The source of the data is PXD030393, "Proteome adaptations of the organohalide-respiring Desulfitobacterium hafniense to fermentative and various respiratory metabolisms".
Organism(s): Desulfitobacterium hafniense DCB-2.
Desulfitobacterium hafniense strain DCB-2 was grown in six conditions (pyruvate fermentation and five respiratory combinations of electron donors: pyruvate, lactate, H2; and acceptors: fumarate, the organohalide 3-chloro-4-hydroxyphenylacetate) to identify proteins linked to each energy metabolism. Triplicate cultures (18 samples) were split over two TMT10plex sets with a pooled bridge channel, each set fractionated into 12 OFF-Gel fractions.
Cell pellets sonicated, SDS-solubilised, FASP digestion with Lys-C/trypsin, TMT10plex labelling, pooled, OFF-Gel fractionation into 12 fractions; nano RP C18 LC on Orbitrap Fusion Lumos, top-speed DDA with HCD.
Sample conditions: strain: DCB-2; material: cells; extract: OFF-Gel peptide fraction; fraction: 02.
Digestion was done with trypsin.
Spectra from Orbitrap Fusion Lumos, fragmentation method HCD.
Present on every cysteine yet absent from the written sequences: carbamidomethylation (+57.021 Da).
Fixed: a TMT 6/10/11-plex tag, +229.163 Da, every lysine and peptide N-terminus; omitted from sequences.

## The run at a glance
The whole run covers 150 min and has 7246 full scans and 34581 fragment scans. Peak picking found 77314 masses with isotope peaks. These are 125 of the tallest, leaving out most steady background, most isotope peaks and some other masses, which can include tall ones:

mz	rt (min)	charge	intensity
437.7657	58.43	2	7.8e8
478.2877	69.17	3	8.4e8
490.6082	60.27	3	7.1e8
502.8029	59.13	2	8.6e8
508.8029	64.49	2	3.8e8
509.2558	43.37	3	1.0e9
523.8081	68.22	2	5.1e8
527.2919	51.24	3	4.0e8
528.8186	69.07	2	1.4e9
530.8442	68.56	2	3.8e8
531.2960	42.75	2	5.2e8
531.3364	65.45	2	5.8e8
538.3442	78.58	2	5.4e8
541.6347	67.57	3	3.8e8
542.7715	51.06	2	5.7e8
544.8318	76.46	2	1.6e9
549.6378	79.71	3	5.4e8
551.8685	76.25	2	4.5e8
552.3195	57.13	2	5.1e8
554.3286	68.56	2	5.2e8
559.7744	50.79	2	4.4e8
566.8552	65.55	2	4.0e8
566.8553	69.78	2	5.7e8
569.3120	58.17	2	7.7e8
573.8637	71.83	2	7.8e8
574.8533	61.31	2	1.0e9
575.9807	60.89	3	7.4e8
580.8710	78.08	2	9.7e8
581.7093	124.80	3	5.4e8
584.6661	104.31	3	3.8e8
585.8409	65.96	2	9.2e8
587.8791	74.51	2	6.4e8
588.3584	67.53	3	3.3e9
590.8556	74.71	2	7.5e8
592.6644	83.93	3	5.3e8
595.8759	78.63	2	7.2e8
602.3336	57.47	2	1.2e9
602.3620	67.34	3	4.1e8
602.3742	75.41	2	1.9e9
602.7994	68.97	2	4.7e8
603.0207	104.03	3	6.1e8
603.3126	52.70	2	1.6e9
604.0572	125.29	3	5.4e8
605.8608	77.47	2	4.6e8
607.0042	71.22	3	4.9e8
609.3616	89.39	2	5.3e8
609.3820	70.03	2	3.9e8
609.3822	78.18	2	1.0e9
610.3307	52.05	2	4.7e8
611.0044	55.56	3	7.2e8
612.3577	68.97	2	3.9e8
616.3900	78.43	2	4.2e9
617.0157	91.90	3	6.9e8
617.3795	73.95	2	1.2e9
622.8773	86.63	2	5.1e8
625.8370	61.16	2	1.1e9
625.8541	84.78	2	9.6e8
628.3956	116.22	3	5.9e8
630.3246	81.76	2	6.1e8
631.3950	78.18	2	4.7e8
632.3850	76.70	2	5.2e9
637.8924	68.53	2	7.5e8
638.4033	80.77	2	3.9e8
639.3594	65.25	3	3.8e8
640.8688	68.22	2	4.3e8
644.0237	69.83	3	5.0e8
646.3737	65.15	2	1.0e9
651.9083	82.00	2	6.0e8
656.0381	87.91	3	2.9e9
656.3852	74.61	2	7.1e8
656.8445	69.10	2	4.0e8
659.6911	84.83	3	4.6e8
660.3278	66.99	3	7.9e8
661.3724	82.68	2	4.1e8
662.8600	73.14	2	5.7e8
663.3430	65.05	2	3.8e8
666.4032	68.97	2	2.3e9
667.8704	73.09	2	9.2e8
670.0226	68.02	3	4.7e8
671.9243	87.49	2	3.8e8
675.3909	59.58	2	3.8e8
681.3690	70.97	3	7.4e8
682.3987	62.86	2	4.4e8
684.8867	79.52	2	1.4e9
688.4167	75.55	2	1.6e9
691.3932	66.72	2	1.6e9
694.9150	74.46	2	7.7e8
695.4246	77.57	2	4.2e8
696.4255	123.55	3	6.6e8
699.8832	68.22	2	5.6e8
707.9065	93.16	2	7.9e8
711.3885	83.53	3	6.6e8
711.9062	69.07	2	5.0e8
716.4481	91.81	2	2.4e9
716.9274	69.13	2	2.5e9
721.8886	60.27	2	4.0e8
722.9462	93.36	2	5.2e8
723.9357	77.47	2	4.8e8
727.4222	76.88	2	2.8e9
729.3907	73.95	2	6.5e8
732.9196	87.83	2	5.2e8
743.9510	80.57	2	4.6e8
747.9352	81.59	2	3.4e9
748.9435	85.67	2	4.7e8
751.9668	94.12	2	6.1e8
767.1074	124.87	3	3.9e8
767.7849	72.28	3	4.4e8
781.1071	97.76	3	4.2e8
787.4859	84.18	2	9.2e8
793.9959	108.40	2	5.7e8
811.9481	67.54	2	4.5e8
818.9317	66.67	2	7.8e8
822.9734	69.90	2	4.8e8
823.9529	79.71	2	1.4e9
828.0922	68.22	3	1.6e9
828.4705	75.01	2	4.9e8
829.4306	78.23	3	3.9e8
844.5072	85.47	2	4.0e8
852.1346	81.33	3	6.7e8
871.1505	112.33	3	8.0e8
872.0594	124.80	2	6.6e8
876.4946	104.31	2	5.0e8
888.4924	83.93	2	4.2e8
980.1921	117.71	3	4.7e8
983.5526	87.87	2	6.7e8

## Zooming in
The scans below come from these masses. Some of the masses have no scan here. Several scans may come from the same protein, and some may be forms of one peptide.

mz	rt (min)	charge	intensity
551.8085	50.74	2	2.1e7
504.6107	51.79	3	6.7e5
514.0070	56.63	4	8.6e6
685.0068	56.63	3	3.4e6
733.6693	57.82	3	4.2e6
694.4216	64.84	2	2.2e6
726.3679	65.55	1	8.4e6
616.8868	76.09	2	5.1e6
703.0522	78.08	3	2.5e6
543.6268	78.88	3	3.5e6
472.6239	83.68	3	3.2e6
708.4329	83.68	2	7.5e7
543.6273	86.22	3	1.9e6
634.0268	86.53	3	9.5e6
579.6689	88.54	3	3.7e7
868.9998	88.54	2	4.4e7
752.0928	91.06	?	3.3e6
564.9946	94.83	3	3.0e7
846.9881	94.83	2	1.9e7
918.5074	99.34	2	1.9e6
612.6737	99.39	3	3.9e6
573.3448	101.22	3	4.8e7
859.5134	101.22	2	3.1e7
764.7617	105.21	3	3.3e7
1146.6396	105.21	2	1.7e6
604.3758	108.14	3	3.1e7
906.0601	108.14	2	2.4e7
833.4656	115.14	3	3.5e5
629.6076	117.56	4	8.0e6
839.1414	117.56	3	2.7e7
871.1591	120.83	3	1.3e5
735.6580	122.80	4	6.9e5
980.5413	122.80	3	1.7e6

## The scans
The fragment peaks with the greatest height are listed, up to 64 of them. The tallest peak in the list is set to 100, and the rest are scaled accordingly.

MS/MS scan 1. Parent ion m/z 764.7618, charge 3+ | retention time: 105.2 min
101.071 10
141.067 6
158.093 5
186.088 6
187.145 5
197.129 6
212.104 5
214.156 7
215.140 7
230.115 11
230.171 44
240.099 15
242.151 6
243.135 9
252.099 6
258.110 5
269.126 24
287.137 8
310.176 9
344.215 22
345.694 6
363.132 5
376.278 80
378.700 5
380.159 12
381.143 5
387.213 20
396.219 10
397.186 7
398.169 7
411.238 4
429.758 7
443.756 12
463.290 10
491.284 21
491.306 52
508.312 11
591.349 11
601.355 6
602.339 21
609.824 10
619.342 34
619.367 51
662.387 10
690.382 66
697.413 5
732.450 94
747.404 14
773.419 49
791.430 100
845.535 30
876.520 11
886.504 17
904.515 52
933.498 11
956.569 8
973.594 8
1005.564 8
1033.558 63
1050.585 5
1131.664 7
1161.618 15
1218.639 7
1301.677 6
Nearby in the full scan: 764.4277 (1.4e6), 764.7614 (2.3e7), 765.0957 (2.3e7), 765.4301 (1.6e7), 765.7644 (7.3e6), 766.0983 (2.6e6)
Assignments: 376.278 [y1] | 491.306 [y2] | 619.367 [y3] | 732.450 [y4] | 845.535 [y5] | 973.594 [y6] | 1131.664 [y8] | 344.215 [b1] | 491.284 [b2] | 619.342 [b3] | 690.382 [b4] | 791.430 [b5] | 904.515 [b6] | 1033.558 [b7] | 1161.618 [b8] | 1218.639 [b9] | 601.355 [y3-H2O] | 602.339 [y3-NH3] | 956.569 [y6-NH3] | 773.419 [b5-H2O] | 886.504 [b6-H2O] | 1301.677 [b10-H2O] | 463.290 [a2] | 591.349 [a3] | 662.387 [a4] | 876.520 [a6] | 1005.564 [a7] | 158.093 [int. QG-CO] | 186.088 [int. QG] | 187.145 [int. TL-CO] | 197.129 [int. TL-H2O] | 212.104 [int. TQ-H2O] | 214.156 [int. QI-CO] | 215.140 [int. TL] | 230.115 [int. TQ] | 240.099 [int. EQ-H2O] | 242.151 [int. QI] | 243.135 [int. LE] | 258.110 [int. EQ] | 269.126 [int. QGT-H2O] | 287.137 [int. QGT] | 101.071 [imm. Q] | 230.171 [tag ion]
Matches:
1) NFQATLEQGTQILQDK (confident, 99%)
From: Alanine--tRNA ligase (alaS, Q24UT2)

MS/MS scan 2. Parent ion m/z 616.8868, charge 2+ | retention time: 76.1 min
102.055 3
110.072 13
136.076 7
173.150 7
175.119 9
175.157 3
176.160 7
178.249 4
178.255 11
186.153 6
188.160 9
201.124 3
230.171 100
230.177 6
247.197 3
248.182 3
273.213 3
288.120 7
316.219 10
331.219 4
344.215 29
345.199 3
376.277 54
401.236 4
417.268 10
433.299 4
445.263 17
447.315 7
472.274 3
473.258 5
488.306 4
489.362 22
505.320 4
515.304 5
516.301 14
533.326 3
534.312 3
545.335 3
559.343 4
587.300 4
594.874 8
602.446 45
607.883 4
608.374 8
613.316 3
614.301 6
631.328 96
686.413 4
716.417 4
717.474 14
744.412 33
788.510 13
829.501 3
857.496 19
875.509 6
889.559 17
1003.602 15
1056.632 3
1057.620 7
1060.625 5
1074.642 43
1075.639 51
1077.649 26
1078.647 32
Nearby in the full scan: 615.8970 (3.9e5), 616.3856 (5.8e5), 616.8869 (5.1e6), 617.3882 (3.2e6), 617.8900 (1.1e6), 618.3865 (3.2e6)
Assignments: 376.277 [y1] | 489.362 [y2] | 602.446 [y3] | 717.474 [y4] | 788.510 [y5] | 889.559 [y6] | 344.215 [b1] | 445.263 [b2] | 516.301 [b3] | 631.328 [b4] | 744.412 [b5] | 857.496 [b6] | 613.316 [b4-H2O] | 614.301 [b4-NH3] | 316.219 [a1] | 417.268 [a2] | 488.306 [a3] | 716.417 [a5] | 829.501 [a6] | 607.883 [prec-H2O^2] | 608.374 [prec-NH3^2] | 288.120 [int. TAD] | 230.171 [tag ion]
Matches:
1) NTADLLK (confident, 99%)
From: Alanine--tRNA ligase (alaS, Q24UT2)

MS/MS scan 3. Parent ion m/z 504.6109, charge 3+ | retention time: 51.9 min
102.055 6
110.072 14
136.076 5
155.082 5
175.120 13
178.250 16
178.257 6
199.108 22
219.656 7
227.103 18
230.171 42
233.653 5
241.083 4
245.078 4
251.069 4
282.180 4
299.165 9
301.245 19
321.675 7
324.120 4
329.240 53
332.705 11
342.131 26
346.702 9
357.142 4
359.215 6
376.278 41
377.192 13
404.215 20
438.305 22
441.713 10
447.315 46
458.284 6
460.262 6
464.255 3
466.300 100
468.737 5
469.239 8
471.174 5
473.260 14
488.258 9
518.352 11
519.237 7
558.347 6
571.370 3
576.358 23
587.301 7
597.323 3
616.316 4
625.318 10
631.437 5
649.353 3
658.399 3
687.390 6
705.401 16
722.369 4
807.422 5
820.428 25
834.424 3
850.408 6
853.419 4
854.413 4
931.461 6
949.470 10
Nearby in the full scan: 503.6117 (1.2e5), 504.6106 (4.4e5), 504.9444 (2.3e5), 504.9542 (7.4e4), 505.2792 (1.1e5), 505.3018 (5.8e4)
Assignments: 376.278 [y1] | 447.315 [y2] | 576.358 [y3] | 705.401 [y4] | 820.428 [y5] | 949.470 [y6] | 329.240 [b1] | 466.300 [b2] | 233.653 [b2^2] | 282.180 [b3^2] | 346.702 [b4^2] | 807.422 [b5] | 404.215 [b5^2] | 468.737 [b6^2] | 558.347 [y3-H2O] | 687.390 [y4-H2O] | 931.461 [y6-H2O] | 301.245 [a1] | 438.305 [a2] | 199.108 [int. PE-CO] | 227.103 [int. PE] | 245.078 [int. ED] | 324.120 [int. PED-H2O] | 342.131 [int. PED] | 471.174 [int. PEDE] | 102.055 [imm. E] | 110.072 [imm. H] | 230.171 [tag ion]
Matches:
1) VHPEDEEAK (confident, 99%)
From: Alanine--tRNA ligase (alaS, Q24UT2)

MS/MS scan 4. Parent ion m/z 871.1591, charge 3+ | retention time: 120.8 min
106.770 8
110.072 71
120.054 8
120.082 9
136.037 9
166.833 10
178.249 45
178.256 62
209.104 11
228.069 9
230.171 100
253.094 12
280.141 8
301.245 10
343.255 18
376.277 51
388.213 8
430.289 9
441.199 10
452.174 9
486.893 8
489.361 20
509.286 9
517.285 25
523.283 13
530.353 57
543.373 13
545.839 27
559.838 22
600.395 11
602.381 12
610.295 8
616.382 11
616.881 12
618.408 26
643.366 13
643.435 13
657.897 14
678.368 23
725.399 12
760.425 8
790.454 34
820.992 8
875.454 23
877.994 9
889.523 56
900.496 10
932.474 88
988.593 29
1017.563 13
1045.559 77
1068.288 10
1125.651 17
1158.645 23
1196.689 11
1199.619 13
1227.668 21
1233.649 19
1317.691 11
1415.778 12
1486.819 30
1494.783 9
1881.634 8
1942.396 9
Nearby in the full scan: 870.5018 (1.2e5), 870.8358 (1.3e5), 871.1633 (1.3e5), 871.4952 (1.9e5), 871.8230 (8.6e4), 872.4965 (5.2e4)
Assignments: 376.277 [y1] | 489.361 [y2] | 618.408 [y3] | 790.454 [y5] | 889.523 [y6] | 988.593 [y7] | 1125.651 [y8] | 1196.689 [y9] | 343.255 [b1] | 430.289 [b2] | 543.373 [b3] | 600.395 [b4] | 760.425 [b5] | 875.454 [b6] | 932.474 [b7] | 1045.559 [b8] | 1158.645 [b9] | 1415.778 [b12] | 1486.819 [b13] | 1227.668 [b10-H2O] | 1017.563 [a8] | 209.104 [int. AH] | 280.141 [int. AAH] | 110.072 [imm. H] | 230.171 [tag ion]
Matches:
1) LSLGCDGIISVAAHVVGDEIK (confident, 99%)
From: 4-hydroxy-tetrahydrodipicolinate synthase (dapA, B8FQY8)

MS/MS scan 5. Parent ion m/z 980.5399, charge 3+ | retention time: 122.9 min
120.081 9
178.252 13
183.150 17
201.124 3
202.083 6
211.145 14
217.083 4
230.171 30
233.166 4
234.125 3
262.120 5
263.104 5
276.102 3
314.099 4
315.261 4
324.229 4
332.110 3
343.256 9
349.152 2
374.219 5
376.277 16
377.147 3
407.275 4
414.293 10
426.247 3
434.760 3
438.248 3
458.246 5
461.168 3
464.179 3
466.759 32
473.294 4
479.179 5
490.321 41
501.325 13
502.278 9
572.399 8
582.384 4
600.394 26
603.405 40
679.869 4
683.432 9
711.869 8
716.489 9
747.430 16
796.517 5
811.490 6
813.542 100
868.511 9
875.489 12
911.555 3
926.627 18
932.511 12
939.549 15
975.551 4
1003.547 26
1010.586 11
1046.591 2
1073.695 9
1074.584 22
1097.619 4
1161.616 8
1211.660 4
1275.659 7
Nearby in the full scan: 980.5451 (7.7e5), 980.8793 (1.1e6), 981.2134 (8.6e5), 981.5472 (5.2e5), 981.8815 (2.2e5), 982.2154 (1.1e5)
Assignments: 376.277 [y1] | 490.321 [y2] | 603.405 [y3] | 716.489 [y4] | 813.542 [y5] | 407.275 [y5^2] | 926.627 [y6] | 1073.695 [y7] | 343.256 [b1] | 414.293 [b2] | 501.325 [b3] | 600.394 [b4] | 747.430 [b5] | 875.489 [b6] | 932.511 [b7] | 1003.547 [b8] | 1074.584 [b9] | 1161.616 [b10] | 1275.659 [b11] | 473.294 [y2-NH3] | 796.517 [y5-NH3] | 582.384 [b4-H2O] | 683.432 [b5-CH4SO] | 811.490 [b6-CH4SO] | 868.511 [b7-CH4SO] | 939.549 [b8-CH4SO] | 1010.586 [b9-CH4SO] | 1097.619 [b10-CH4SO] | 1211.660 [b11-CH4SO] | 315.261 [a1] | 572.399 [a4] | 975.551 [a8] | 1046.591 [a9] | 183.150 [int. LP-CO] | 202.083 [int. SN] | 211.145 [int. LP] | 217.083 [int. DT] | 234.125 [int. NF-CO] | 262.120 [int. NF] | 263.104 [int. FD] | 276.102 [int. M[+15.9949]Q] | 314.099 [int. DTD-H2O] | 324.229 [int. LPI] | 332.110 [int. DTD] | 349.152 [int. SNF] | 377.147 [int. NFD] | 464.179 [int. SNFD] | 479.179 [int. FDTD] | 120.081 [imm. F] | 230.171 [tag ion]
Matches:
1) IASVM[+15.9949]QGAASNFDTDLFLPIINK (confident, 99%)
From: Alanine--tRNA ligase (alaS, Q24UT2)

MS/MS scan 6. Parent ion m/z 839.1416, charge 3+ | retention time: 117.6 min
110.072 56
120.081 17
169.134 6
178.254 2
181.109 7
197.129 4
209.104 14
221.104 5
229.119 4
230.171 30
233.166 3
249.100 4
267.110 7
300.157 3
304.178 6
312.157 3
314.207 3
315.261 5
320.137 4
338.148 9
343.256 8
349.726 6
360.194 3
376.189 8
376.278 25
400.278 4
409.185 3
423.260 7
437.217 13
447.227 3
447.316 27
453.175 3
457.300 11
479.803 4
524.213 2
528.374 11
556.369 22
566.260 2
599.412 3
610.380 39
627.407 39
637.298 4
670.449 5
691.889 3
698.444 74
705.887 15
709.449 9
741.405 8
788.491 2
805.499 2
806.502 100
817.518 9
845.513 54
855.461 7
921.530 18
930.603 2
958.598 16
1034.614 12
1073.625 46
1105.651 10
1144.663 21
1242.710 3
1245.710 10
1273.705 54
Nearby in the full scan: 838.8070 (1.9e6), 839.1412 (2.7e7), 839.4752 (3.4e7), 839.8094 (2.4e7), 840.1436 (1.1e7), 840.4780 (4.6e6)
Assignments: 376.278 [y1] | 447.316 [y2] | 610.380 [y3] | 709.449 [y4] | 806.502 [y5] | 921.530 [y6] | 1034.614 [y7] | 1105.651 [y8] | 1242.710 [y9] | 343.256 [b1] | 400.278 [b2] | 457.300 [b3] | 556.369 [b4] | 627.407 [b5] | 698.444 [b6] | 845.513 [b7] | 958.598 [b8] | 1073.625 [b9] | 1144.663 [b10] | 1273.705 [b11] | 705.887 [b12^2] | 741.405 [b13^2] | 855.461 [b15^2] | 315.261 [a1] | 528.374 [a4] | 599.412 [a5] | 670.449 [a6] | 817.518 [a7] | 930.603 [a8] | 1245.710 [a11] | 169.134 [int. PV-CO] | 181.109 [int. HA-CO] | 197.129 [int. PV] | 209.104 [int. HA] | 229.119 [int. ID] | 249.100 [int. EH-H2O] | 267.110 [int. EH] | 300.157 [int. IDA] | 312.157 [int. DPV] | 320.137 [int. AEH-H2O] | 338.148 [int. AEH] | 360.194 [int. PVY] | 376.189 [int. FID] | 409.185 [int. AEHA] | 437.217 [int. HALD] | 447.227 [int. AFID] | 453.175 [int. DAEH] | 110.072 [imm. H] | 120.081 [imm. F] | 230.171 [tag ion]
Matches:
1) LGGVAAFIDAEHALDPVYAK (confident, 99%)
From: Protein RecA (recA, B8G068)

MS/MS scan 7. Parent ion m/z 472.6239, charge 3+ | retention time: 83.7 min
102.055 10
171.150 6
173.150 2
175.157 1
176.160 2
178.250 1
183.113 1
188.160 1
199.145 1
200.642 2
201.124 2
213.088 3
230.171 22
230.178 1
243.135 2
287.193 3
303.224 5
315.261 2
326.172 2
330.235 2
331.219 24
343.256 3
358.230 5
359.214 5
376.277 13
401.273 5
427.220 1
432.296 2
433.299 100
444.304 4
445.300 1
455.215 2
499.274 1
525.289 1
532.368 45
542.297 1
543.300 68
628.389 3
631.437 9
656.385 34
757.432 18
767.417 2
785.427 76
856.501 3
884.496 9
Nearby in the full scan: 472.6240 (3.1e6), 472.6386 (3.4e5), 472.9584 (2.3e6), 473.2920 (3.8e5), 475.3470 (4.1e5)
Assignments: 376.277 [y1] | 433.299 [y2] | 532.368 [y3] | 631.437 [y4] | 331.219 [b1] | 543.300 [b3] | 656.385 [b4] | 785.427 [b5] | 884.496 [b6] | 525.289 [b3-H2O] | 767.417 [b5-H2O] | 303.224 [a1] | 628.389 [a4] | 757.432 [a5] | 856.501 [a6] | 171.150 [int. VV-CO] | 199.145 [int. VV] | 213.088 [int. PD] | 243.135 [int. LE] | 326.172 [int. PDL] | 455.215 [int. PDLE] | 102.055 [imm. E] | 230.171 [tag ion]
Matches:
1) TPDLEVVGK (confident, 99%)
From: Alanine--tRNA ligase (alaS, Q24UT2)

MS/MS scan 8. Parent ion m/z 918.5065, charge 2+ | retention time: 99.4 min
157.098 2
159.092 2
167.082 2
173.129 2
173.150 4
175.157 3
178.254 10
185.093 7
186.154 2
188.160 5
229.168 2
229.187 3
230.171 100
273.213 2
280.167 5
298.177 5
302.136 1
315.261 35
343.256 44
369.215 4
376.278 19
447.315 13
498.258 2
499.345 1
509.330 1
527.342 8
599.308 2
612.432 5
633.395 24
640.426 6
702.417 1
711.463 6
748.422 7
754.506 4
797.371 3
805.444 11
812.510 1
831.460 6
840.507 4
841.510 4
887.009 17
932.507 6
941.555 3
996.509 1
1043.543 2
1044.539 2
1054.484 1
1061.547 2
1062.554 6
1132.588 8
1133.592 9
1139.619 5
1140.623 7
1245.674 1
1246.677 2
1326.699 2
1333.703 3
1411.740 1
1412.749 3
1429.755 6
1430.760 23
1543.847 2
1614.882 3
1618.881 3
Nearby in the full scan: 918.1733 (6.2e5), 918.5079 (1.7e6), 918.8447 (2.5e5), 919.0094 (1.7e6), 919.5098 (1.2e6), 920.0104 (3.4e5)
Assignments: 376.278 [y1] | 447.315 [y2] | 633.395 [y3] | 748.422 [y4] | 996.509 [y6] | 343.256 [b1] | 527.342 [b3] | 640.426 [b4] | 711.463 [b5] | 840.507 [b6] | 941.555 [b7] | 831.460 [y5-CH4SO] | 932.507 [y6-CH4SO] | 1061.547 [y7-CH4SO] | 1132.588 [y8-CH4SO] | 1245.674 [y9-CH4SO] | 1429.755 [y11-CH4SO] | 509.330 [b3-H2O] | 1139.619 [b9-CH4SO] | 315.261 [a1] | 499.345 [a3] | 612.432 [a4] | 812.510 [a6] | 280.167 [int. PSI-H2O] | 298.177 [int. PSI] | 302.136 [int. AET] | 369.215 [int. PSIA] | 498.258 [int. PSIAE] | 599.308 [int. PSIAET] | 159.092 [imm. W] | 230.171 [tag ion] | 841.510 [b6 13C] | 1133.592 [y8-CH4SO 13C] | 1140.623 [b9-CH4SO 13C] | 1246.677 [y9-CH4SO 13C]
Matches:
1) LPSIAETM[+15.9949]DWAK (confident, 99%)
From: ATPase associated with various cellular activities AAA_5 (Dhaf_4082, B8FT75)

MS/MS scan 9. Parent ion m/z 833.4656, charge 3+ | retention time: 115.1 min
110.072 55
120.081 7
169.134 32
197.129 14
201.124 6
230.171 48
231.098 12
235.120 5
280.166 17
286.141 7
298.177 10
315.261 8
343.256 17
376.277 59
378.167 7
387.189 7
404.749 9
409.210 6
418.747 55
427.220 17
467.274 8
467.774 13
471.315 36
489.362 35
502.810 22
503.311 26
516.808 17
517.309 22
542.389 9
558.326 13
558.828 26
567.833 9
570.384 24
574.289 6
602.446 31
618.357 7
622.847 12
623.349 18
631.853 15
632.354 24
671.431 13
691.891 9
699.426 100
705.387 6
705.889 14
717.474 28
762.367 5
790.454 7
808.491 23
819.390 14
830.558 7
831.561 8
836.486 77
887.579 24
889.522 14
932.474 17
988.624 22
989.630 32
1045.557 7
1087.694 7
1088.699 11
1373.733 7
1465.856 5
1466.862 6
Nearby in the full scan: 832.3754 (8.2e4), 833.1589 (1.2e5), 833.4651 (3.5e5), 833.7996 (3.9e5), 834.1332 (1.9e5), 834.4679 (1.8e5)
Relative to scan 4, the neutral mass is about 113.08 Da lighter. Recurring here: scan 4's y1, y2, y5 and y6. Shifted by that mass: that scan's b6 to 762.367 (b5 here), b7 to 819.390 (b6 here), b8 to 932.474 (b7 here), b9 to 1045.557 (b8 here), b13 to 1373.733 (b12 here).
Assignments: 376.277 [y1] | 489.362 [y2] | 790.454 [y5] | 889.522 [y6] | 762.367 [b5] | 819.390 [b6] | 932.474 [b7] | 1045.557 [b8] | 1373.733 [b12] | 110.072 [imm. H] | 230.171 [tag ion]
Matches:
1) SLGCDGIISVAAHVVGDEIK (fairly confident, 90%)
From: 4-hydroxy-tetrahydrodipicolinate synthase (dapA, B8FQY8)

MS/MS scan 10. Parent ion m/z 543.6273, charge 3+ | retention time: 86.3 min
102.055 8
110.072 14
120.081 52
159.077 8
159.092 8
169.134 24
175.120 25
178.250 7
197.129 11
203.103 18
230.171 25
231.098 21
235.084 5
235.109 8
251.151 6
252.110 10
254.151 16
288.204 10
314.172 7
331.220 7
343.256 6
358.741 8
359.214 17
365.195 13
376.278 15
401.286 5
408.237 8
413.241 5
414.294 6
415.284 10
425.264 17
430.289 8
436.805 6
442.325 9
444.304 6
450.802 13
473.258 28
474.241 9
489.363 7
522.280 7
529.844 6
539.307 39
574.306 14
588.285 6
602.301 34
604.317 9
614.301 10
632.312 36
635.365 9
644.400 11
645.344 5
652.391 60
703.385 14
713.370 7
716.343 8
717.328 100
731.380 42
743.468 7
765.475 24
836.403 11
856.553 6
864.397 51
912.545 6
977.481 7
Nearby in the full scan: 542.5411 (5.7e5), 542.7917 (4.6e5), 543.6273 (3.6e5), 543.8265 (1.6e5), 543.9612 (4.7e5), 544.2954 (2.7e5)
Assignments: 175.120 [y1] | 288.204 [y2] | 425.264 [y3] | 539.307 [y4] | 652.391 [y5] | 765.475 [y6] | 912.545 [y7] | 359.214 [b1] | 473.258 [b2] | 602.301 [b3] | 717.328 [b4] | 864.397 [b5] | 977.481 [b6] | 408.237 [y3-NH3] | 522.280 [y4-NH3] | 635.365 [y5-NH3] | 331.220 [a1] | 574.306 [a3] | 836.403 [a5] | 251.151 [int. HL] | 252.110 [int. NH] | 365.195 [int. LNH] | 102.055 [imm. E] | 110.072 [imm. H] | 120.081 [imm. F] | 230.171 [tag ion]
Matches:
1) ENEN[+0.9840]FILNHLR (confident, 98%)
From: Alanine--tRNA ligase (alaS, Q24UT2)

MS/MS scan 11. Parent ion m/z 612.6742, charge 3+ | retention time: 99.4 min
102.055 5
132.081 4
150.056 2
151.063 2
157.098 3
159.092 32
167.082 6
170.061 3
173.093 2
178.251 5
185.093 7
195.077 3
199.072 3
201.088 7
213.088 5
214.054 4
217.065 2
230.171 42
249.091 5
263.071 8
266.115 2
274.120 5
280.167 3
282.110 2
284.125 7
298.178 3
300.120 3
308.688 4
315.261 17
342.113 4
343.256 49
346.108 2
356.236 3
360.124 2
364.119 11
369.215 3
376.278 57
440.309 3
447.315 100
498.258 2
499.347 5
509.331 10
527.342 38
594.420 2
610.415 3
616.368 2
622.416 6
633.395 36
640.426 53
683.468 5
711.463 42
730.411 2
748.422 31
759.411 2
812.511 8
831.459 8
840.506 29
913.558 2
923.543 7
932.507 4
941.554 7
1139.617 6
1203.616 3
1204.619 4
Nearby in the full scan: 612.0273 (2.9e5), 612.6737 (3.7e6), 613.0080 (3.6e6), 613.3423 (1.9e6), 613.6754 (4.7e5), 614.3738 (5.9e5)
Same neutral mass as scan 8, in a different charge state and at about the same time. Shared peaks include that scan's b4, b5, b6, b7, y1, y2, y3 and y4.
Assignments: 376.278 [y1] | 447.315 [y2] | 633.395 [y3] | 748.422 [y4] | 343.256 [b1] | 440.309 [b2] | 527.342 [b3] | 640.426 [b4] | 711.463 [b5] | 840.506 [b6] | 941.554 [b7] | 1203.616 [b9] | 616.368 [y3-NH3] | 308.688 [y3-NH3^2] | 730.411 [y4-H2O] | 831.459 [y5-CH4SO] | 932.507 [y6-CH4SO] | 509.331 [b3-H2O] | 622.416 [b4-H2O] | 923.543 [b7-H2O] | 1139.617 [b9-CH4SO] | 315.261 [a1] | 499.347 [a3] | 683.468 [a5] | 812.511 [a6] | 913.558 [a7] | 157.098 [int. PS-CO] | 167.082 [int. PS-H2O] | 173.093 [int. AE-CO] | 185.093 [int. PS] | 201.088 [int. AE] | 249.091 [int. TM[+15.9949]] | 263.071 [int. M[+15.9949]D] | 280.167 [int. PSI-H2O] | 298.178 [int. PSI] | 346.108 [int. TM[+15.9949]D-H2O] | 364.119 [int. TM[+15.9949]D] | 369.215 [int. PSIA] | 498.258 [int. PSIAE] | 102.055 [imm. E] | 159.092 [imm. W] | 230.171 [tag ion] | 1204.619 [b9 13C]
Matches:
1) LPSIAETM[+15.9949]DWAK (confident, 99%)
From: ATPase associated with various cellular activities AAA_5 (Dhaf_4082, B8FT75)

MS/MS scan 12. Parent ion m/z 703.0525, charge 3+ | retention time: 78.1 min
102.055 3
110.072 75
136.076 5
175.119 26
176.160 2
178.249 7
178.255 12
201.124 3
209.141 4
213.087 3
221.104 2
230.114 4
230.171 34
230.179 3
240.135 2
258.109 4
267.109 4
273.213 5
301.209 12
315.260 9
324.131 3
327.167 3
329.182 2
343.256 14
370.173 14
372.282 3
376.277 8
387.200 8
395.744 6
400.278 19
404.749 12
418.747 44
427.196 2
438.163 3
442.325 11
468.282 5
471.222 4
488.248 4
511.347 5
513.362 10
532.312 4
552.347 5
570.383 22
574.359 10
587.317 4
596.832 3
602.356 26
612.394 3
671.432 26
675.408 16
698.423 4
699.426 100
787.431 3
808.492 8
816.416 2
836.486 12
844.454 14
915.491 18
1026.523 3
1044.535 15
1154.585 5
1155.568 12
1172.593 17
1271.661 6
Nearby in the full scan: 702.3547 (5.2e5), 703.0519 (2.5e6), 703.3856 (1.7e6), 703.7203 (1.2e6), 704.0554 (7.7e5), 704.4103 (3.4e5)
Assignments: 175.119 [y1] | 387.200 [y3] | 488.248 [y4] | 587.317 [y5] | 787.431 [y7] | 844.454 [y8] | 915.491 [y9] | 1044.535 [y10] | 1172.593 [y11] | 1271.661 [y12] | 301.209 [b1] | 400.278 [b2] | 513.362 [b3] | 570.383 [b4] | 699.426 [b5] | 836.486 [b6] | 418.747 [b6^2] | 468.282 [b7^2] | 532.312 [b8^2] | 596.832 [b9^2] | 370.173 [y3-NH3] | 471.222 [y4-NH3] | 1026.523 [y10-H2O] | 1154.585 [y11-H2O] | 1155.568 [y11-NH3] | 273.213 [a1] | 372.282 [a2] | 671.432 [a5] | 808.492 [a6] | 201.124 [int. SL] | 213.087 [int. PD] | 230.114 [int. QQ[+0.9840]-CO] | 258.109 [int. QQ[+0.9840]] | 267.109 [int. EH] | 324.131 [int. GEH] | 329.182 [int. AGSL] | 102.055 [imm. E] | 110.072 [imm. H] | 230.171 [tag ion]
Matches:
1) AVLGEHVQQ[+0.9840]AGSLVTPDR (confident, 99%)
From: Alanine--tRNA ligase (alaS, Q24UT2)

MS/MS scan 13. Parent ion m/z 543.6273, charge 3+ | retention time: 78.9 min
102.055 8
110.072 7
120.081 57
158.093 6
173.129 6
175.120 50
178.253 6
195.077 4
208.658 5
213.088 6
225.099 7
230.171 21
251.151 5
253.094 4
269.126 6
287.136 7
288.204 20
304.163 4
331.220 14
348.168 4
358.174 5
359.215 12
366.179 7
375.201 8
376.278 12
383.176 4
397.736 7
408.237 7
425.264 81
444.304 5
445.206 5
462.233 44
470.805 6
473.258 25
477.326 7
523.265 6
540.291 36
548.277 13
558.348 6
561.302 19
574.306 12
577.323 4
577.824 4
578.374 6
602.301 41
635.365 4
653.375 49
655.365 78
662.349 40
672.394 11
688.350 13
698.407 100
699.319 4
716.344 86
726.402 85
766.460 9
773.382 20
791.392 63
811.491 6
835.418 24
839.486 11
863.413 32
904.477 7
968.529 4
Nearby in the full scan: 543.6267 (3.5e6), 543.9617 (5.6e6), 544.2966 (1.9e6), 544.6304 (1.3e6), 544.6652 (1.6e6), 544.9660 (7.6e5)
The same precursor as scan 10, but 7 min earlier. A modification may sit on another residue here, which would move the fragments between the two sites. Shared peaks include scan 10's b1, b2, b3, y1, y2 and y3.
Assignments: 175.120 [y1] | 288.204 [y2] | 425.264 [y3] | 540.291 [y4] | 653.375 [y5] | 766.460 [y6] | 359.215 [b1] | 473.258 [b2] | 602.301 [b3] | 716.344 [b4] | 863.413 [b5] | 158.093 [y1-NH3] | 408.237 [y3-NH3] | 523.265 [y4-NH3] | 699.319 [b4-NH3] | 331.220 [a1] | 574.306 [a3] | 688.350 [a4] | 835.418 [a5] | 225.099 [int. N[+0.9840]H-CO] | 251.151 [int. HL] | 253.094 [int. N[+0.9840]H] | 366.179 [int. LN[+0.9840]H] | 102.055 [imm. E] | 110.072 [imm. H] | 120.081 [imm. F] | 230.171 [tag ion]
Matches:
1) ENENFILN[+0.9840]HLR (confident, 99%)
From: Alanine--tRNA ligase (alaS, Q24UT2)

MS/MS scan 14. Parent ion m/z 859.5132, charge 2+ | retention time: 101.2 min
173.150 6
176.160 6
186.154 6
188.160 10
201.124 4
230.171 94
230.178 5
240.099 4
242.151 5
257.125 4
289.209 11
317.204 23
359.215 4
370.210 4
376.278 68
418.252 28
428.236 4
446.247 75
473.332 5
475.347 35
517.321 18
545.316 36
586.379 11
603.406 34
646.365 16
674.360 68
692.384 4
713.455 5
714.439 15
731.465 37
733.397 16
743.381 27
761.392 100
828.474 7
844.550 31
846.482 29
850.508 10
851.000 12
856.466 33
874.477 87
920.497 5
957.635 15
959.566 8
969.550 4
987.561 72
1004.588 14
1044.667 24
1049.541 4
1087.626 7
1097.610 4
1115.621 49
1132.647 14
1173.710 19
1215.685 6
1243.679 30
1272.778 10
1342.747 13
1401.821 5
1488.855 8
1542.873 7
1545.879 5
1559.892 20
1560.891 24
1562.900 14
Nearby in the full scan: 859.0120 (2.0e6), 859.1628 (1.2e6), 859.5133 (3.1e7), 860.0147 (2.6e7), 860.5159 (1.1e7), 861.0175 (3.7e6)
Assignments: 376.278 [y1] | 475.347 [y2] | 603.406 [y3] | 731.465 [y4] | 844.550 [y5] | 957.635 [y6] | 1044.667 [y7] | 1173.710 [y8] | 1272.778 [y9] | 1401.821 [y10] | 317.204 [b1] | 446.247 [b2] | 545.316 [b3] | 674.360 [b4] | 761.392 [b5] | 874.477 [b6] | 987.561 [b7] | 1115.621 [b8] | 1243.679 [b9] | 1342.747 [b10] | 586.379 [y3-NH3] | 713.455 [y4-H2O] | 714.439 [y4-NH3] | 428.236 [b2-H2O] | 743.381 [b5-H2O] | 856.466 [b6-H2O] | 969.550 [b7-H2O] | 1097.610 [b8-H2O] | 289.209 [a1] | 418.252 [a2] | 517.321 [a3] | 646.365 [a4] | 733.397 [a5] | 846.482 [a6] | 959.566 [a7] | 1087.626 [a8] | 1215.685 [a9] | 850.508 [prec-H2O^2] | 851.000 [prec-NH3^2] | 201.124 [int. SL] | 242.151 [int. LQ] | 257.125 [int. QQ] | 370.210 [int. LQQ] | 230.171 [tag ion]
Matches:
1) SEVESLLQQVK (confident, 99%)
From: Alanine--tRNA ligase (alaS, Q24UT2)

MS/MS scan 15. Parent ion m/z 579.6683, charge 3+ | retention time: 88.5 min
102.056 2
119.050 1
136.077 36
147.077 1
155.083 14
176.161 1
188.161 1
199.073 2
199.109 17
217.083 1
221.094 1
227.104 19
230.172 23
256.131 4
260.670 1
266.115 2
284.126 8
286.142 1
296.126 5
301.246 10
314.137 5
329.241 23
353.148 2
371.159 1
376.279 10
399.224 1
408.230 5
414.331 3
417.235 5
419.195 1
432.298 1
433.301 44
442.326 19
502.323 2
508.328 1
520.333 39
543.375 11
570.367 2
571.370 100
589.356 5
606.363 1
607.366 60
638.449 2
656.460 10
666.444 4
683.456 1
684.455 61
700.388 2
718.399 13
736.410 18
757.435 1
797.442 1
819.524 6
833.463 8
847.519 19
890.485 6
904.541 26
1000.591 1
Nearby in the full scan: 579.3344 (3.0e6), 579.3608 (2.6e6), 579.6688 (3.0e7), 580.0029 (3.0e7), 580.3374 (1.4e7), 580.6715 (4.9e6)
Assignments: 376.279 [y1] | 433.301 [y2] | 520.333 [y3] | 260.670 [y3^2] | 607.366 [y4] | 736.410 [y5] | 833.463 [y6] | 417.235 [y6^2] | 890.485 [y7] | 329.241 [b1] | 442.326 [b2] | 571.370 [b3] | 684.455 [b4] | 847.519 [b5] | 904.541 [b6] | 502.323 [y3-H2O] | 589.356 [y4-H2O] | 718.399 [y5-H2O] | 408.230 [y6-H2O^2] | 666.444 [b4-H2O] | 301.246 [a1] | 414.331 [a2] | 543.375 [a3] | 656.460 [a4] | 819.524 [a5] | 155.083 [int. GP] | 199.073 [int. ES-H2O] | 199.109 [int. PE-CO] | 217.083 [int. ES] | 221.094 [int. YG] | 227.104 [int. PE] | 266.115 [int. GPE-H2O] | 284.126 [int. GPE] | 296.126 [int. PES-H2O] | 314.137 [int. PES] | 371.159 [int. GPES] | 102.056 [imm. E] | 136.077 [imm. Y] | 230.172 [tag ion]
Matches:
1) VIEIYGPESSGK (confident, 99%)
From: Protein RecA (recA, B8G068)

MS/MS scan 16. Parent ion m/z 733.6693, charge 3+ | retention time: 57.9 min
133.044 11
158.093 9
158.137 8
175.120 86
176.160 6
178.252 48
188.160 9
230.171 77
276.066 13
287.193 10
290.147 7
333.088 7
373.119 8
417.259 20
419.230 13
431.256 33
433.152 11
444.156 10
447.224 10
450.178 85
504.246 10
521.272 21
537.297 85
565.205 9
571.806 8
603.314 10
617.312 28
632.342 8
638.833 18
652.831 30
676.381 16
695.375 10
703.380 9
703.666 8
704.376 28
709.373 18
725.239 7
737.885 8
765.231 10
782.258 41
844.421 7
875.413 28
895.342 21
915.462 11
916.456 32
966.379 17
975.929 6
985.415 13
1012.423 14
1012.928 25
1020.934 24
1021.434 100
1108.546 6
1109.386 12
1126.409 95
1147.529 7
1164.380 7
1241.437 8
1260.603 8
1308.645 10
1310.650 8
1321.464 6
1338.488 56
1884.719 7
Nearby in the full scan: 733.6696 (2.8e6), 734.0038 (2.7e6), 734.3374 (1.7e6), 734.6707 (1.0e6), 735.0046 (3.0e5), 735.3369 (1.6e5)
Assignments: 175.120 [y1] | 290.147 [y2] | 450.178 [y3] | 565.205 [y4] | 725.239 [y5] | 782.258 [y6] | 895.342 [y7] | 966.379 [y8] | 1126.409 [y9] | 1241.437 [y10] | 1338.488 [y11] | 287.193 [b1] | 447.224 [b2] | 504.246 [b3] | 431.256 [b4^2] | 537.297 [b6^2] | 617.312 [b7^2] | 652.831 [b8^2] | 709.373 [b9^2] | 737.885 [b10^2] | 875.413 [b12^2] | 158.093 [y1-NH3] | 433.152 [y3-NH3] | 765.231 [y6-NH3] | 1109.386 [y9-NH3] | 1321.464 [y11-NH3] | 419.230 [a2] | 276.066 [int. DC] | 333.088 [int. GCD] | 373.119 [int. PDC] | 444.156 [int. PDCA] | 133.044 [imm. C(cam)] | 230.171 [tag ion]
Matches:
1) GCGKPDCALGCDCDR (confident, 99%)
From: Alanine--tRNA ligase (alaS, Q24UT2)

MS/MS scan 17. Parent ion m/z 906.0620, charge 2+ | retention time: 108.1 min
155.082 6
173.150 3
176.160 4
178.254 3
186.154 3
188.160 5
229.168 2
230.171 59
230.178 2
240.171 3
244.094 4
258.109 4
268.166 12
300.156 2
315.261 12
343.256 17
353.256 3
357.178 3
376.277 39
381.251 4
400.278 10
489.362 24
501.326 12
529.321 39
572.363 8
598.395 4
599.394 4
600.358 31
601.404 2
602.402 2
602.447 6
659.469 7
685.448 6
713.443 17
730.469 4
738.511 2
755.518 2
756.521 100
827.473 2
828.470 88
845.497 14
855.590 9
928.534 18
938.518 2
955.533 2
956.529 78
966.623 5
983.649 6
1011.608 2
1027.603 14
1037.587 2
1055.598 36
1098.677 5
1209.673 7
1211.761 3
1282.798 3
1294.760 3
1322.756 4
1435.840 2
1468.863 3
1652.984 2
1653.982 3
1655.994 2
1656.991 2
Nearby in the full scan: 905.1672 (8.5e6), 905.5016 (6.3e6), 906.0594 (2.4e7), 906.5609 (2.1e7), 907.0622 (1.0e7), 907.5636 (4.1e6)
Assignments: 376.277 [y1] | 489.362 [y2] | 602.447 [y3] | 659.469 [y4] | 756.521 [y5] | 855.590 [y6] | 983.649 [y7] | 1098.677 [y8] | 1211.761 [y9] | 1282.798 [y10] | 1468.863 [y12] | 343.256 [b1] | 400.278 [b2] | 529.321 [b3] | 600.358 [b4] | 713.443 [b5] | 828.470 [b6] | 956.529 [b7] | 1055.598 [b8] | 1209.673 [b10] | 1322.756 [b11] | 1435.840 [b12] | 966.623 [y7-NH3] | 938.518 [b7-H2O] | 1037.587 [b8-H2O] | 315.261 [a1] | 501.326 [a3] | 572.363 [a4] | 685.448 [a5] | 928.534 [a7] | 1027.603 [a8] | 1294.760 [a11] | 155.082 [int. PG] | 244.094 [int. DQ] | 258.109 [int. GEA] | 268.166 [int. PGI] | 300.156 [int. ALD] | 357.178 [int. LDQ] | 381.251 [int. PGII] | 230.171 [tag ion]
Matches:
1) LGEALDQVPGIIK (confident, 99%)
From: a variant or close relative of Alanine--tRNA ligase (alaS, Q24UT2)

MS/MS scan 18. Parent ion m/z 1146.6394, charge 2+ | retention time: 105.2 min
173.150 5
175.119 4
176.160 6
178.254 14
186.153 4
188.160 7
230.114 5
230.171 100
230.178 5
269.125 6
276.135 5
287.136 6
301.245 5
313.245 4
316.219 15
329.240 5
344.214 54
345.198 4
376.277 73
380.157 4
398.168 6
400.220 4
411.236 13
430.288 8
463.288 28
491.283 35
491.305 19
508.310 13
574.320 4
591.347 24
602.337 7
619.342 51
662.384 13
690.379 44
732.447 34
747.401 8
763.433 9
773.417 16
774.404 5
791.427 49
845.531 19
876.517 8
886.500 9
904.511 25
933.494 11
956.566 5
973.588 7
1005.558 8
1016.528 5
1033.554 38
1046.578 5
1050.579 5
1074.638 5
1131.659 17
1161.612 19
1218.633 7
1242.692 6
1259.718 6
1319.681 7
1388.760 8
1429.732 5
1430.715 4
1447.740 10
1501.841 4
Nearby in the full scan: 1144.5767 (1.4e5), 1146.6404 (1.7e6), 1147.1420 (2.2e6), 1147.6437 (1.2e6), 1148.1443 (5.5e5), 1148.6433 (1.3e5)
Same neutral mass as scan 1, at another charge and at about the same time. Shared peaks include that scan's b8, b9, y1, y2, y4, y5, y6 and y8.
Assignments: 376.277 [y1] | 491.305 [y2] | 732.447 [y4] | 845.531 [y5] | 973.588 [y6] | 1074.638 [y7] | 1131.659 [y8] | 1259.718 [y9] | 1388.760 [y10] | 1501.841 [y11] | 344.214 [b1] | 491.283 [b2] | 619.342 [b3] | 690.379 [b4] | 791.427 [b5] | 904.511 [b6] | 1033.554 [b7] | 1161.612 [b8] | 1218.633 [b9] | 1319.681 [b10] | 1447.740 [b11] | 602.337 [y3-NH3] | 956.566 [y6-NH3] | 1242.692 [y9-NH3] | 773.417 [b5-H2O] | 774.404 [b5-NH3] | 886.500 [b6-H2O] | 1016.528 [b7-NH3] | 1429.732 [b11-H2O] | 1430.715 [b11-NH3] | 316.219 [a1] | 463.288 [a2] | 591.347 [a3] | 662.384 [a4] | 763.433 [a5] | 876.517 [a6] | 1005.558 [a7] | 230.114 [int. TQ] | 269.125 [int. QGT-H2O] | 276.135 [int. FQ] | 287.136 [int. QGT] | 400.220 [int. GTQI] | 230.171 [tag ion]
Matches:
1) NFQATLEQGTQILQDK (confident, 99%)
From: Alanine--tRNA ligase (alaS, Q24UT2)

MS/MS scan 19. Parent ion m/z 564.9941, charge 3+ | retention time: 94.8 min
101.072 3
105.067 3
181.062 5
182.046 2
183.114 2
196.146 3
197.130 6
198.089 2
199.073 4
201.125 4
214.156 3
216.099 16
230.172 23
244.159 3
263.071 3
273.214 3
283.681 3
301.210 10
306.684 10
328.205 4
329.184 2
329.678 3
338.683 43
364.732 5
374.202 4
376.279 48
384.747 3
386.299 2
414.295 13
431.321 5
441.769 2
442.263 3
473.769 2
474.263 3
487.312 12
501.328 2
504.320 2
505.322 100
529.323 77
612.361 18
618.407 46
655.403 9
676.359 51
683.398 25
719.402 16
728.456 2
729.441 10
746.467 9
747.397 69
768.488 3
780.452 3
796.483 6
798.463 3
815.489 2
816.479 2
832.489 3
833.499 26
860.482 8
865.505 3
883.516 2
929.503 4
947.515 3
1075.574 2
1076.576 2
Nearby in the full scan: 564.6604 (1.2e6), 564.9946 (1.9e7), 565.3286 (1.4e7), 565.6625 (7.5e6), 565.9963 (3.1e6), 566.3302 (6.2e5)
Assignments: 376.279 [y1] | 505.322 [y2] | 618.407 [y3] | 746.467 [y4] | 833.499 [y5] | 301.210 [b1] | 414.295 [b2] | 529.323 [b3] | 676.359 [b4] | 747.397 [b5] | 860.482 [b6] | 947.515 [b7] | 1075.574 [b8] | 487.312 [y2-H2O] | 244.159 [y2-H2O^2] | 728.456 [y4-H2O] | 729.441 [y4-NH3] | 364.732 [y4-H2O^2] | 815.489 [y5-H2O] | 816.479 [y5-NH3] | 612.361 [b4-CH4SO] | 683.398 [b5-CH4SO] | 796.483 [b6-CH4SO] | 883.516 [b7-CH4SO] | 929.503 [b7-H2O] | 273.214 [a1] | 386.299 [a2] | 501.328 [a3] | 719.402 [a5] | 832.489 [a6] | 183.114 [int. LS-H2O] | 198.089 [int. SQ-H2O] | 201.125 [int. LS] | 216.099 [int. SQ] | 263.071 [int. DM[+15.9949]] | 329.184 [int. LSQ] | 101.072 [imm. Q] | 230.172 [tag ion] | 1076.576 [b8 13C]
Matches:
1) ALDM[+15.9949]ALSQIEK (confident, 99%)
From: Protein RecA (recA, B8G068)

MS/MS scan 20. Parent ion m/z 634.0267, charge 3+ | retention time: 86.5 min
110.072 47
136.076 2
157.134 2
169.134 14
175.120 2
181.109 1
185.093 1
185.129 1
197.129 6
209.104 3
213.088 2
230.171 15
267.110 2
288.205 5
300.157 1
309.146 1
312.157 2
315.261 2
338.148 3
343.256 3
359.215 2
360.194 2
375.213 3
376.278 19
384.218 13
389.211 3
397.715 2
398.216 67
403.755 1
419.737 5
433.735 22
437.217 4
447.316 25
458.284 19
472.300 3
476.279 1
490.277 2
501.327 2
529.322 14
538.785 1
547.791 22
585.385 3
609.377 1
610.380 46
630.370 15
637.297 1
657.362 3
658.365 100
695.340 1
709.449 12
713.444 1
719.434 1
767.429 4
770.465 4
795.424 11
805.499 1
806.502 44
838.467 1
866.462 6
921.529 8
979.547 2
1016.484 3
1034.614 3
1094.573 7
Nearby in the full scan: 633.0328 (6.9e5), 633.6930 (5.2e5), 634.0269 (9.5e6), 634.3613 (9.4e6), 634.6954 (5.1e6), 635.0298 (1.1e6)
Against scan 6, the neutral mass is about 615.34 Da lighter. The peaks in common include scan 6's b1, y1, y2, y3, y4, y5, y6 and y7. Moved by the same mass, divided by the ion's charge: that scan's b9 to 458.284 (b2 here), b10 to 529.322 (b3 here), b11 to 658.365 (b4 here), b12^2 to 398.216 (b5^2 here), b13^2 to 433.735 (b6^2 here).
Assignments: 376.278 [y1] | 447.316 [y2] | 610.380 [y3] | 709.449 [y4] | 806.502 [y5] | 403.755 [y5^2] | 921.529 [y6] | 1034.614 [y7] | 343.256 [b1] | 458.284 [b2] | 529.322 [b3] | 658.365 [b4] | 795.424 [b5] | 398.216 [b5^2] | 866.462 [b6] | 433.735 [b6^2] | 979.547 [b7] | 490.277 [b7^2] | 1094.573 [b8] | 547.791 [b8^2] | 389.211 [b5-H2O^2] | 538.785 [b8-H2O^2] | 315.261 [a1] | 501.327 [a3] | 630.370 [a4] | 767.429 [a5] | 838.467 [a6] | 157.134 [int. AL-CO] | 169.134 [int. PV-CO] | 181.109 [int. HA-CO] | 185.093 [int. DP-CO] | 185.129 [int. AL] | 197.129 [int. PV] | 209.104 [int. HA] | 213.088 [int. DP] | 267.110 [int. EH] | 300.157 [int. ALD] | 312.157 [int. DPV] | 338.148 [int. AEH] | 360.194 [int. PVY] | 437.217 [int. HALD] | 110.072 [imm. H] | 136.076 [imm. Y] | 230.171 [tag ion]
Matches:
1) IDAEHALDPVYAK (confident, 99%)
From: Protein RecA (recA, B8G068)

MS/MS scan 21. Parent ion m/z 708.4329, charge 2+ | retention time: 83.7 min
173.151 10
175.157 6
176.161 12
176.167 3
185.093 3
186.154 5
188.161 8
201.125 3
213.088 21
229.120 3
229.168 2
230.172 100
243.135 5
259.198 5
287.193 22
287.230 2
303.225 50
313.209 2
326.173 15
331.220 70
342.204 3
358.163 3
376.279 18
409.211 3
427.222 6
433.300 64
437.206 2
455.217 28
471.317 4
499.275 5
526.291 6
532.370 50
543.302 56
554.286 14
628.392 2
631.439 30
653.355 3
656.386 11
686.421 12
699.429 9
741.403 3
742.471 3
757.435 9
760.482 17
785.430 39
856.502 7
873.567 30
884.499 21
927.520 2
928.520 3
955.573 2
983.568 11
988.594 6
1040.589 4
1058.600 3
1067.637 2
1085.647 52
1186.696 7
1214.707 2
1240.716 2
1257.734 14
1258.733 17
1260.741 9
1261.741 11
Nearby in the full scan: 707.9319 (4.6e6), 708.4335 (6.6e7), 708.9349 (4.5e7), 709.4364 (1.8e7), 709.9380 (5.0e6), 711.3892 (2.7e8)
Same neutral mass as scan 7, at another charge and at about the same time. The peaks in common include scan 7's b3, b4, b5, b6, y1, y2, y3 and y4.
Assignments: 376.279 [y1] | 433.300 [y2] | 532.370 [y3] | 631.439 [y4] | 760.482 [y5] | 873.567 [y6] | 988.594 [y7] | 1085.647 [y8] | 331.220 [b1] | 543.302 [b3] | 656.386 [b4] | 785.430 [b5] | 884.499 [b6] | 983.568 [b7] | 1040.589 [b8] | 742.471 [y5-H2O] | 1067.637 [y8-H2O] | 303.225 [a1] | 628.392 [a4] | 757.435 [a5] | 856.502 [a6] | 955.573 [a7] | 699.429 [prec-H2O^2] | 185.093 [int. PD-CO] | 201.125 [int. DL-CO] | 213.088 [int. PD] | 229.120 [int. DL] | 243.135 [int. LE] | 326.173 [int. PDL] | 342.204 [int. LEV] | 358.163 [int. DLE] | 455.217 [int. PDLE] | 554.286 [int. PDLEV] | 653.355 [int. PDLEVV] | 230.172 [tag ion]
Matches:
1) TPDLEVVGK (confident, 99%)
From: Alanine--tRNA ligase (alaS, Q24UT2)

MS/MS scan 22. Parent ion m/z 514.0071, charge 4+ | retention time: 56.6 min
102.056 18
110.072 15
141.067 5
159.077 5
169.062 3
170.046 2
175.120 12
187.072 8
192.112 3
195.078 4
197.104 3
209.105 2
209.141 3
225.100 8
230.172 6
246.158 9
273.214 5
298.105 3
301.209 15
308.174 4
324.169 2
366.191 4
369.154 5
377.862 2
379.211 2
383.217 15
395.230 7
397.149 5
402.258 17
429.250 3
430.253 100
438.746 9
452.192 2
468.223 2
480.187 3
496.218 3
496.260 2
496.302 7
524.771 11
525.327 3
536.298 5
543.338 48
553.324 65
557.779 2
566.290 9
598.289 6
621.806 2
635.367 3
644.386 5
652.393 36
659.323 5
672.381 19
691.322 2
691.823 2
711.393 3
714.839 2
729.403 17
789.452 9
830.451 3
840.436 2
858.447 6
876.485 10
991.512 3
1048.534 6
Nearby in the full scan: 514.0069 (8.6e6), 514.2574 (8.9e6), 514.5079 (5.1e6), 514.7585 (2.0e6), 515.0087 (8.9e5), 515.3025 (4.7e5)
Assignments: 175.120 [y1] | 246.158 [y2] | 383.217 [y3] | 192.112 [y3^2] | 496.302 [y4] | 553.324 [y5] | 652.393 [y6] | 789.452 [y7] | 395.230 [y7^2] | 876.485 [y8] | 438.746 [y8^2] | 991.512 [y9] | 496.260 [y9^2] | 1048.534 [y10] | 524.771 [y10^2] | 598.289 [y11^2] | 691.322 [y13^2] | 301.209 [b1] | 430.253 [b2] | 543.338 [b3] | 672.381 [b4] | 729.403 [b5] | 858.447 [b6] | 366.191 [y3-NH3] | 536.298 [y5-NH3] | 635.367 [y6-NH3] | 566.290 [y11-CH4SO^2] | 659.323 [y13-CH4SO^2] | 525.327 [b3-H2O] | 711.393 [b5-H2O] | 840.436 [b6-H2O] | 273.214 [a1] | 402.258 [a2] | 644.386 [a4] | 830.451 [a6] | 159.077 [int. EG-CO] | 169.062 [int. EG-H2O] | 187.072 [int. EG] | 197.104 [int. SH-CO] | 209.105 [int. HA] | 225.100 [int. SH] | 308.174 [int. GLH] | 324.169 [int. SHV] | 379.211 [int. GLHA] | 397.149 [int. GDSH] | 102.056 [imm. E] | 110.072 [imm. H] | 230.172 [tag ion] | 691.823 [y13^2 13C]
Matches:
1) AEIEGEM[+15.9949]GDSHVGLHAR (confident, 99%)
From: Protein RecA (recA, B8G068)

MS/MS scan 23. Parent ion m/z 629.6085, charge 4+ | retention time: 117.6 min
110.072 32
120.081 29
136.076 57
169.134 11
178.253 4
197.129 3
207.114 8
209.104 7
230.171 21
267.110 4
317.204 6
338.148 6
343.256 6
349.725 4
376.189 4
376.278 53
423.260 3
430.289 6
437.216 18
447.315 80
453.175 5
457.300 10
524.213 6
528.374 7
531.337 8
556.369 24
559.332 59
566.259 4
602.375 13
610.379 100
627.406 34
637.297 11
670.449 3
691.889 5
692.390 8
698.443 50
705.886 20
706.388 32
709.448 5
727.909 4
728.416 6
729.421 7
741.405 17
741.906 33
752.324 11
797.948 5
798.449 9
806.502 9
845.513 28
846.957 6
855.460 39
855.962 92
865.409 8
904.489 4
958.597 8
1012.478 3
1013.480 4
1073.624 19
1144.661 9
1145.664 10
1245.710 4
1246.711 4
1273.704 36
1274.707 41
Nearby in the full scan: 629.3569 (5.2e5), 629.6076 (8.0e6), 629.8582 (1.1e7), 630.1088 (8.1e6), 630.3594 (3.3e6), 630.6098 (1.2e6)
The same neutral mass as scan 6, in a different charge state and at about the same time. The peaks in common include that scan's b12^2, b13^2, b15^2, y1, y2, y3, y4 and y5.
Assignments: 376.278 [y1] | 447.315 [y2] | 610.379 [y3] | 709.448 [y4] | 806.502 [y5] | 343.256 [b1] | 457.300 [b3] | 556.369 [b4] | 627.406 [b5] | 698.443 [b6] | 845.513 [b7] | 958.597 [b8] | 1073.624 [b9] | 1144.661 [b10] | 1273.704 [b11] | 705.886 [b12^2] | 741.405 [b13^2] | 797.948 [b14^2] | 855.460 [b15^2] | 430.289 [y2-NH3] | 528.374 [a4] | 670.449 [a6] | 1245.710 [a11] | 169.134 [int. PV-CO] | 197.129 [int. PV] | 209.104 [int. HA] | 267.110 [int. EH] | 338.148 [int. AEH] | 376.189 [int. FID] | 437.216 [int. HALD] | 453.175 [int. DAEH] | 110.072 [imm. H] | 120.081 [imm. F] | 136.076 [imm. Y] | 230.171 [tag ion] | 706.388 [b12^2 13C] | 798.449 [b14^2 13C] | 1145.664 [b10 13C] | 1246.711 [a11 13C] | 1274.707 [b11 13C]
Matches:
1) LGGVAAFIDAEHALDPVYAK (confident, 99%)
From: Protein RecA (recA, B8G068)

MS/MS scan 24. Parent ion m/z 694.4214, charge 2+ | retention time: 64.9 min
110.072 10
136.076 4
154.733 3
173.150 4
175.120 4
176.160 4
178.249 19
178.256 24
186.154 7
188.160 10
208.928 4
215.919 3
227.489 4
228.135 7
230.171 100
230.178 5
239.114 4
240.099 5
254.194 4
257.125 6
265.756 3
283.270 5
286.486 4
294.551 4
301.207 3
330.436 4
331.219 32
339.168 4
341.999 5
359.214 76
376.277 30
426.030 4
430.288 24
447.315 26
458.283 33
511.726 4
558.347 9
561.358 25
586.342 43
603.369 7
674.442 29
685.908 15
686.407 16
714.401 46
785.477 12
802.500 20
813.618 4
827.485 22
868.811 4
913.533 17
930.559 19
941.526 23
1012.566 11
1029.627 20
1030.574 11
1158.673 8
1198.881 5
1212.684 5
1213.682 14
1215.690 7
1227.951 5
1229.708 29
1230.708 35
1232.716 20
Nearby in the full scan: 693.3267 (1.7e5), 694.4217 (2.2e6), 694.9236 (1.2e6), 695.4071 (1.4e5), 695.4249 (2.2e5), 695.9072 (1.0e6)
Assignments: 376.277 [y1] | 447.315 [y2] | 561.358 [y3] | 674.442 [y4] | 802.500 [y5] | 930.559 [y6] | 1029.627 [y7] | 359.214 [b1] | 458.283 [b2] | 586.342 [b3] | 714.401 [b4] | 827.485 [b5] | 941.526 [b6] | 1012.566 [b7] | 785.477 [y5-NH3] | 913.533 [y6-NH3] | 331.219 [a1] | 430.288 [a2] | 558.347 [a3] | 686.407 [a4] | 685.908 [prec-NH3^2] | 228.135 [int. VQ] | 257.125 [int. QQ] | 230.171 [tag ion]
Matches:
1) EVQQLNAK (confident, 99%)
From: Alanine--tRNA ligase (alaS, Q24UT2)

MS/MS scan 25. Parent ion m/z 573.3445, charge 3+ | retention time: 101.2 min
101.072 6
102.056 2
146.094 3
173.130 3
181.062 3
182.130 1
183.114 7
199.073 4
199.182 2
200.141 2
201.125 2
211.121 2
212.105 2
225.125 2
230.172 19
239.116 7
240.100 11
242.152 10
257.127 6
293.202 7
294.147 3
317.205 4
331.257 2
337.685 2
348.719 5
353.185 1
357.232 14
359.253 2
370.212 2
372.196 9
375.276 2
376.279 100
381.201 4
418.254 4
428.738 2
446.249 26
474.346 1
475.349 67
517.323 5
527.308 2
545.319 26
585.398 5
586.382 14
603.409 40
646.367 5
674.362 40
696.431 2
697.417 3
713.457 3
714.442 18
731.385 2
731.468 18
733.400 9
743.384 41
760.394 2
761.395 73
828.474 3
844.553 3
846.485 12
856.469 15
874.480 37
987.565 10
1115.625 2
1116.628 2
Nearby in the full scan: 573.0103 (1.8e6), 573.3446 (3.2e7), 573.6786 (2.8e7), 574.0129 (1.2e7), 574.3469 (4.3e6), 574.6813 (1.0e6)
Same neutral mass as scan 14, in a different charge state and at about the same time. Shared peaks include that scan's b6, b7, b8, y1, y2, y3, y4 and y5.
Assignments: 376.279 [y1] | 475.349 [y2] | 603.409 [y3] | 731.468 [y4] | 844.553 [y5] | 317.205 [b1] | 446.249 [b2] | 545.319 [b3] | 674.362 [b4] | 761.395 [b5] | 874.480 [b6] | 987.565 [b7] | 1115.625 [b8] | 359.253 [y1-NH3] | 585.398 [y3-H2O] | 586.382 [y3-NH3] | 713.457 [y4-H2O] | 714.442 [y4-NH3] | 527.308 [b3-H2O] | 743.384 [b5-H2O] | 856.469 [b6-H2O] | 418.254 [a2] | 517.323 [a3] | 646.367 [a4] | 733.400 [a5] | 846.485 [a6] | 173.130 [int. SL-CO] | 183.114 [int. SL-H2O] | 201.125 [int. SL] | 242.152 [int. LQ] | 257.127 [int. QQ] | 370.212 [int. LQQ] | 101.072 [imm. Q] | 102.056 [imm. E] | 230.172 [tag ion] | 1116.628 [b8 13C]
Matches:
1) SEVESLLQQVK (confident, 99%)
From: Alanine--tRNA ligase (alaS, Q24UT2)

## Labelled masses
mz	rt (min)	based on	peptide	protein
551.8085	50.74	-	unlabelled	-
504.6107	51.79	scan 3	VHPEDEEAK	alaS
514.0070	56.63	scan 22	AEIEGEM[+15.9949]GDSHVGLHAR	recA
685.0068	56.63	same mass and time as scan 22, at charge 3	AEIEGEM[+15.9949]GDSHVGLHAR	recA
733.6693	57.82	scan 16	GCGKPDCALGCDCDR	alaS
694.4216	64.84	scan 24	EVQQLNAK	alaS
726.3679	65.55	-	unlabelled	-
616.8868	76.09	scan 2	NTADLLK	alaS
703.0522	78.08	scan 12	AVLGEHVQQ[+0.9840]AGSLVTPDR	alaS
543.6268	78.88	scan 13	ENENFILN[+0.9840]HLR	alaS
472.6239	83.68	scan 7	TPDLEVVGK	alaS
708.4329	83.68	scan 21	TPDLEVVGK	alaS
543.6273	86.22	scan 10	ENEN[+0.9840]FILNHLR	alaS
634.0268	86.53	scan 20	IDAEHALDPVYAK	recA
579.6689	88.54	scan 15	VIEIYGPESSGK	recA
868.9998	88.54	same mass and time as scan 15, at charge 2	VIEIYGPESSGK	recA
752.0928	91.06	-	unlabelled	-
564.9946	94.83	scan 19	ALDM[+15.9949]ALSQIEK	recA
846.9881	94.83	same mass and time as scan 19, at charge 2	ALDM[+15.9949]ALSQIEK	recA
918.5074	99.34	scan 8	LPSIAETM[+15.9949]DWAK	ATPase associated with various cellular activities AAA_5 (B8FT75)
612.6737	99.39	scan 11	LPSIAETM[+15.9949]DWAK	ATPase associated with various cellular activities AAA_5 (B8FT75)
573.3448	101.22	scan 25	SEVESLLQQVK	alaS
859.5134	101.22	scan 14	SEVESLLQQVK	alaS
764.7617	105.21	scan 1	NFQATLEQGTQILQDK	alaS
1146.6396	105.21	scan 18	NFQATLEQGTQILQDK	alaS
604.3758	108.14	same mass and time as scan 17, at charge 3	LGEALDQVPGIIK	a variant or close relative of alaS
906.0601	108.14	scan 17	LGEALDQVPGIIK	a variant or close relative of alaS
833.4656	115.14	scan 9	SLGCDGIISVAAHVVGDEIK	dapA
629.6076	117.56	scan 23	LGGVAAFIDAEHALDPVYAK	recA
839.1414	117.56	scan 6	LGGVAAFIDAEHALDPVYAK	recA
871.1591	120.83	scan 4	LSLGCDGIISVAAHVVGDEIK	dapA
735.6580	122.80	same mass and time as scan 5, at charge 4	IASVM[+15.9949]QGAASNFDTDLFLPIINK	alaS
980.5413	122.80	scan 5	IASVM[+15.9949]QGAASNFDTDLFLPIINK	alaS

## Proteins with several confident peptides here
- Scans 1, 2, 3, 5, 7, 10, 12, 13, 14, 16, 17, 18, 21, 24 and 25: 11 peptides of Alanine--tRNA ligase (alaS, Q24UT2) or of its close relatives.
- Scans 4 and 9: 2 peptides of 4-hydroxy-tetrahydrodipicolinate synthase (dapA, B8FQY8). These scans cover residues 196-216 of its 291 residues.
- Scans 6, 15, 19, 20, 22 and 23: 5 peptides of Protein RecA (recA, B8G068). These scans cover residues 9-19, 62-73, 87-106 and 154-170 of its 346 residues.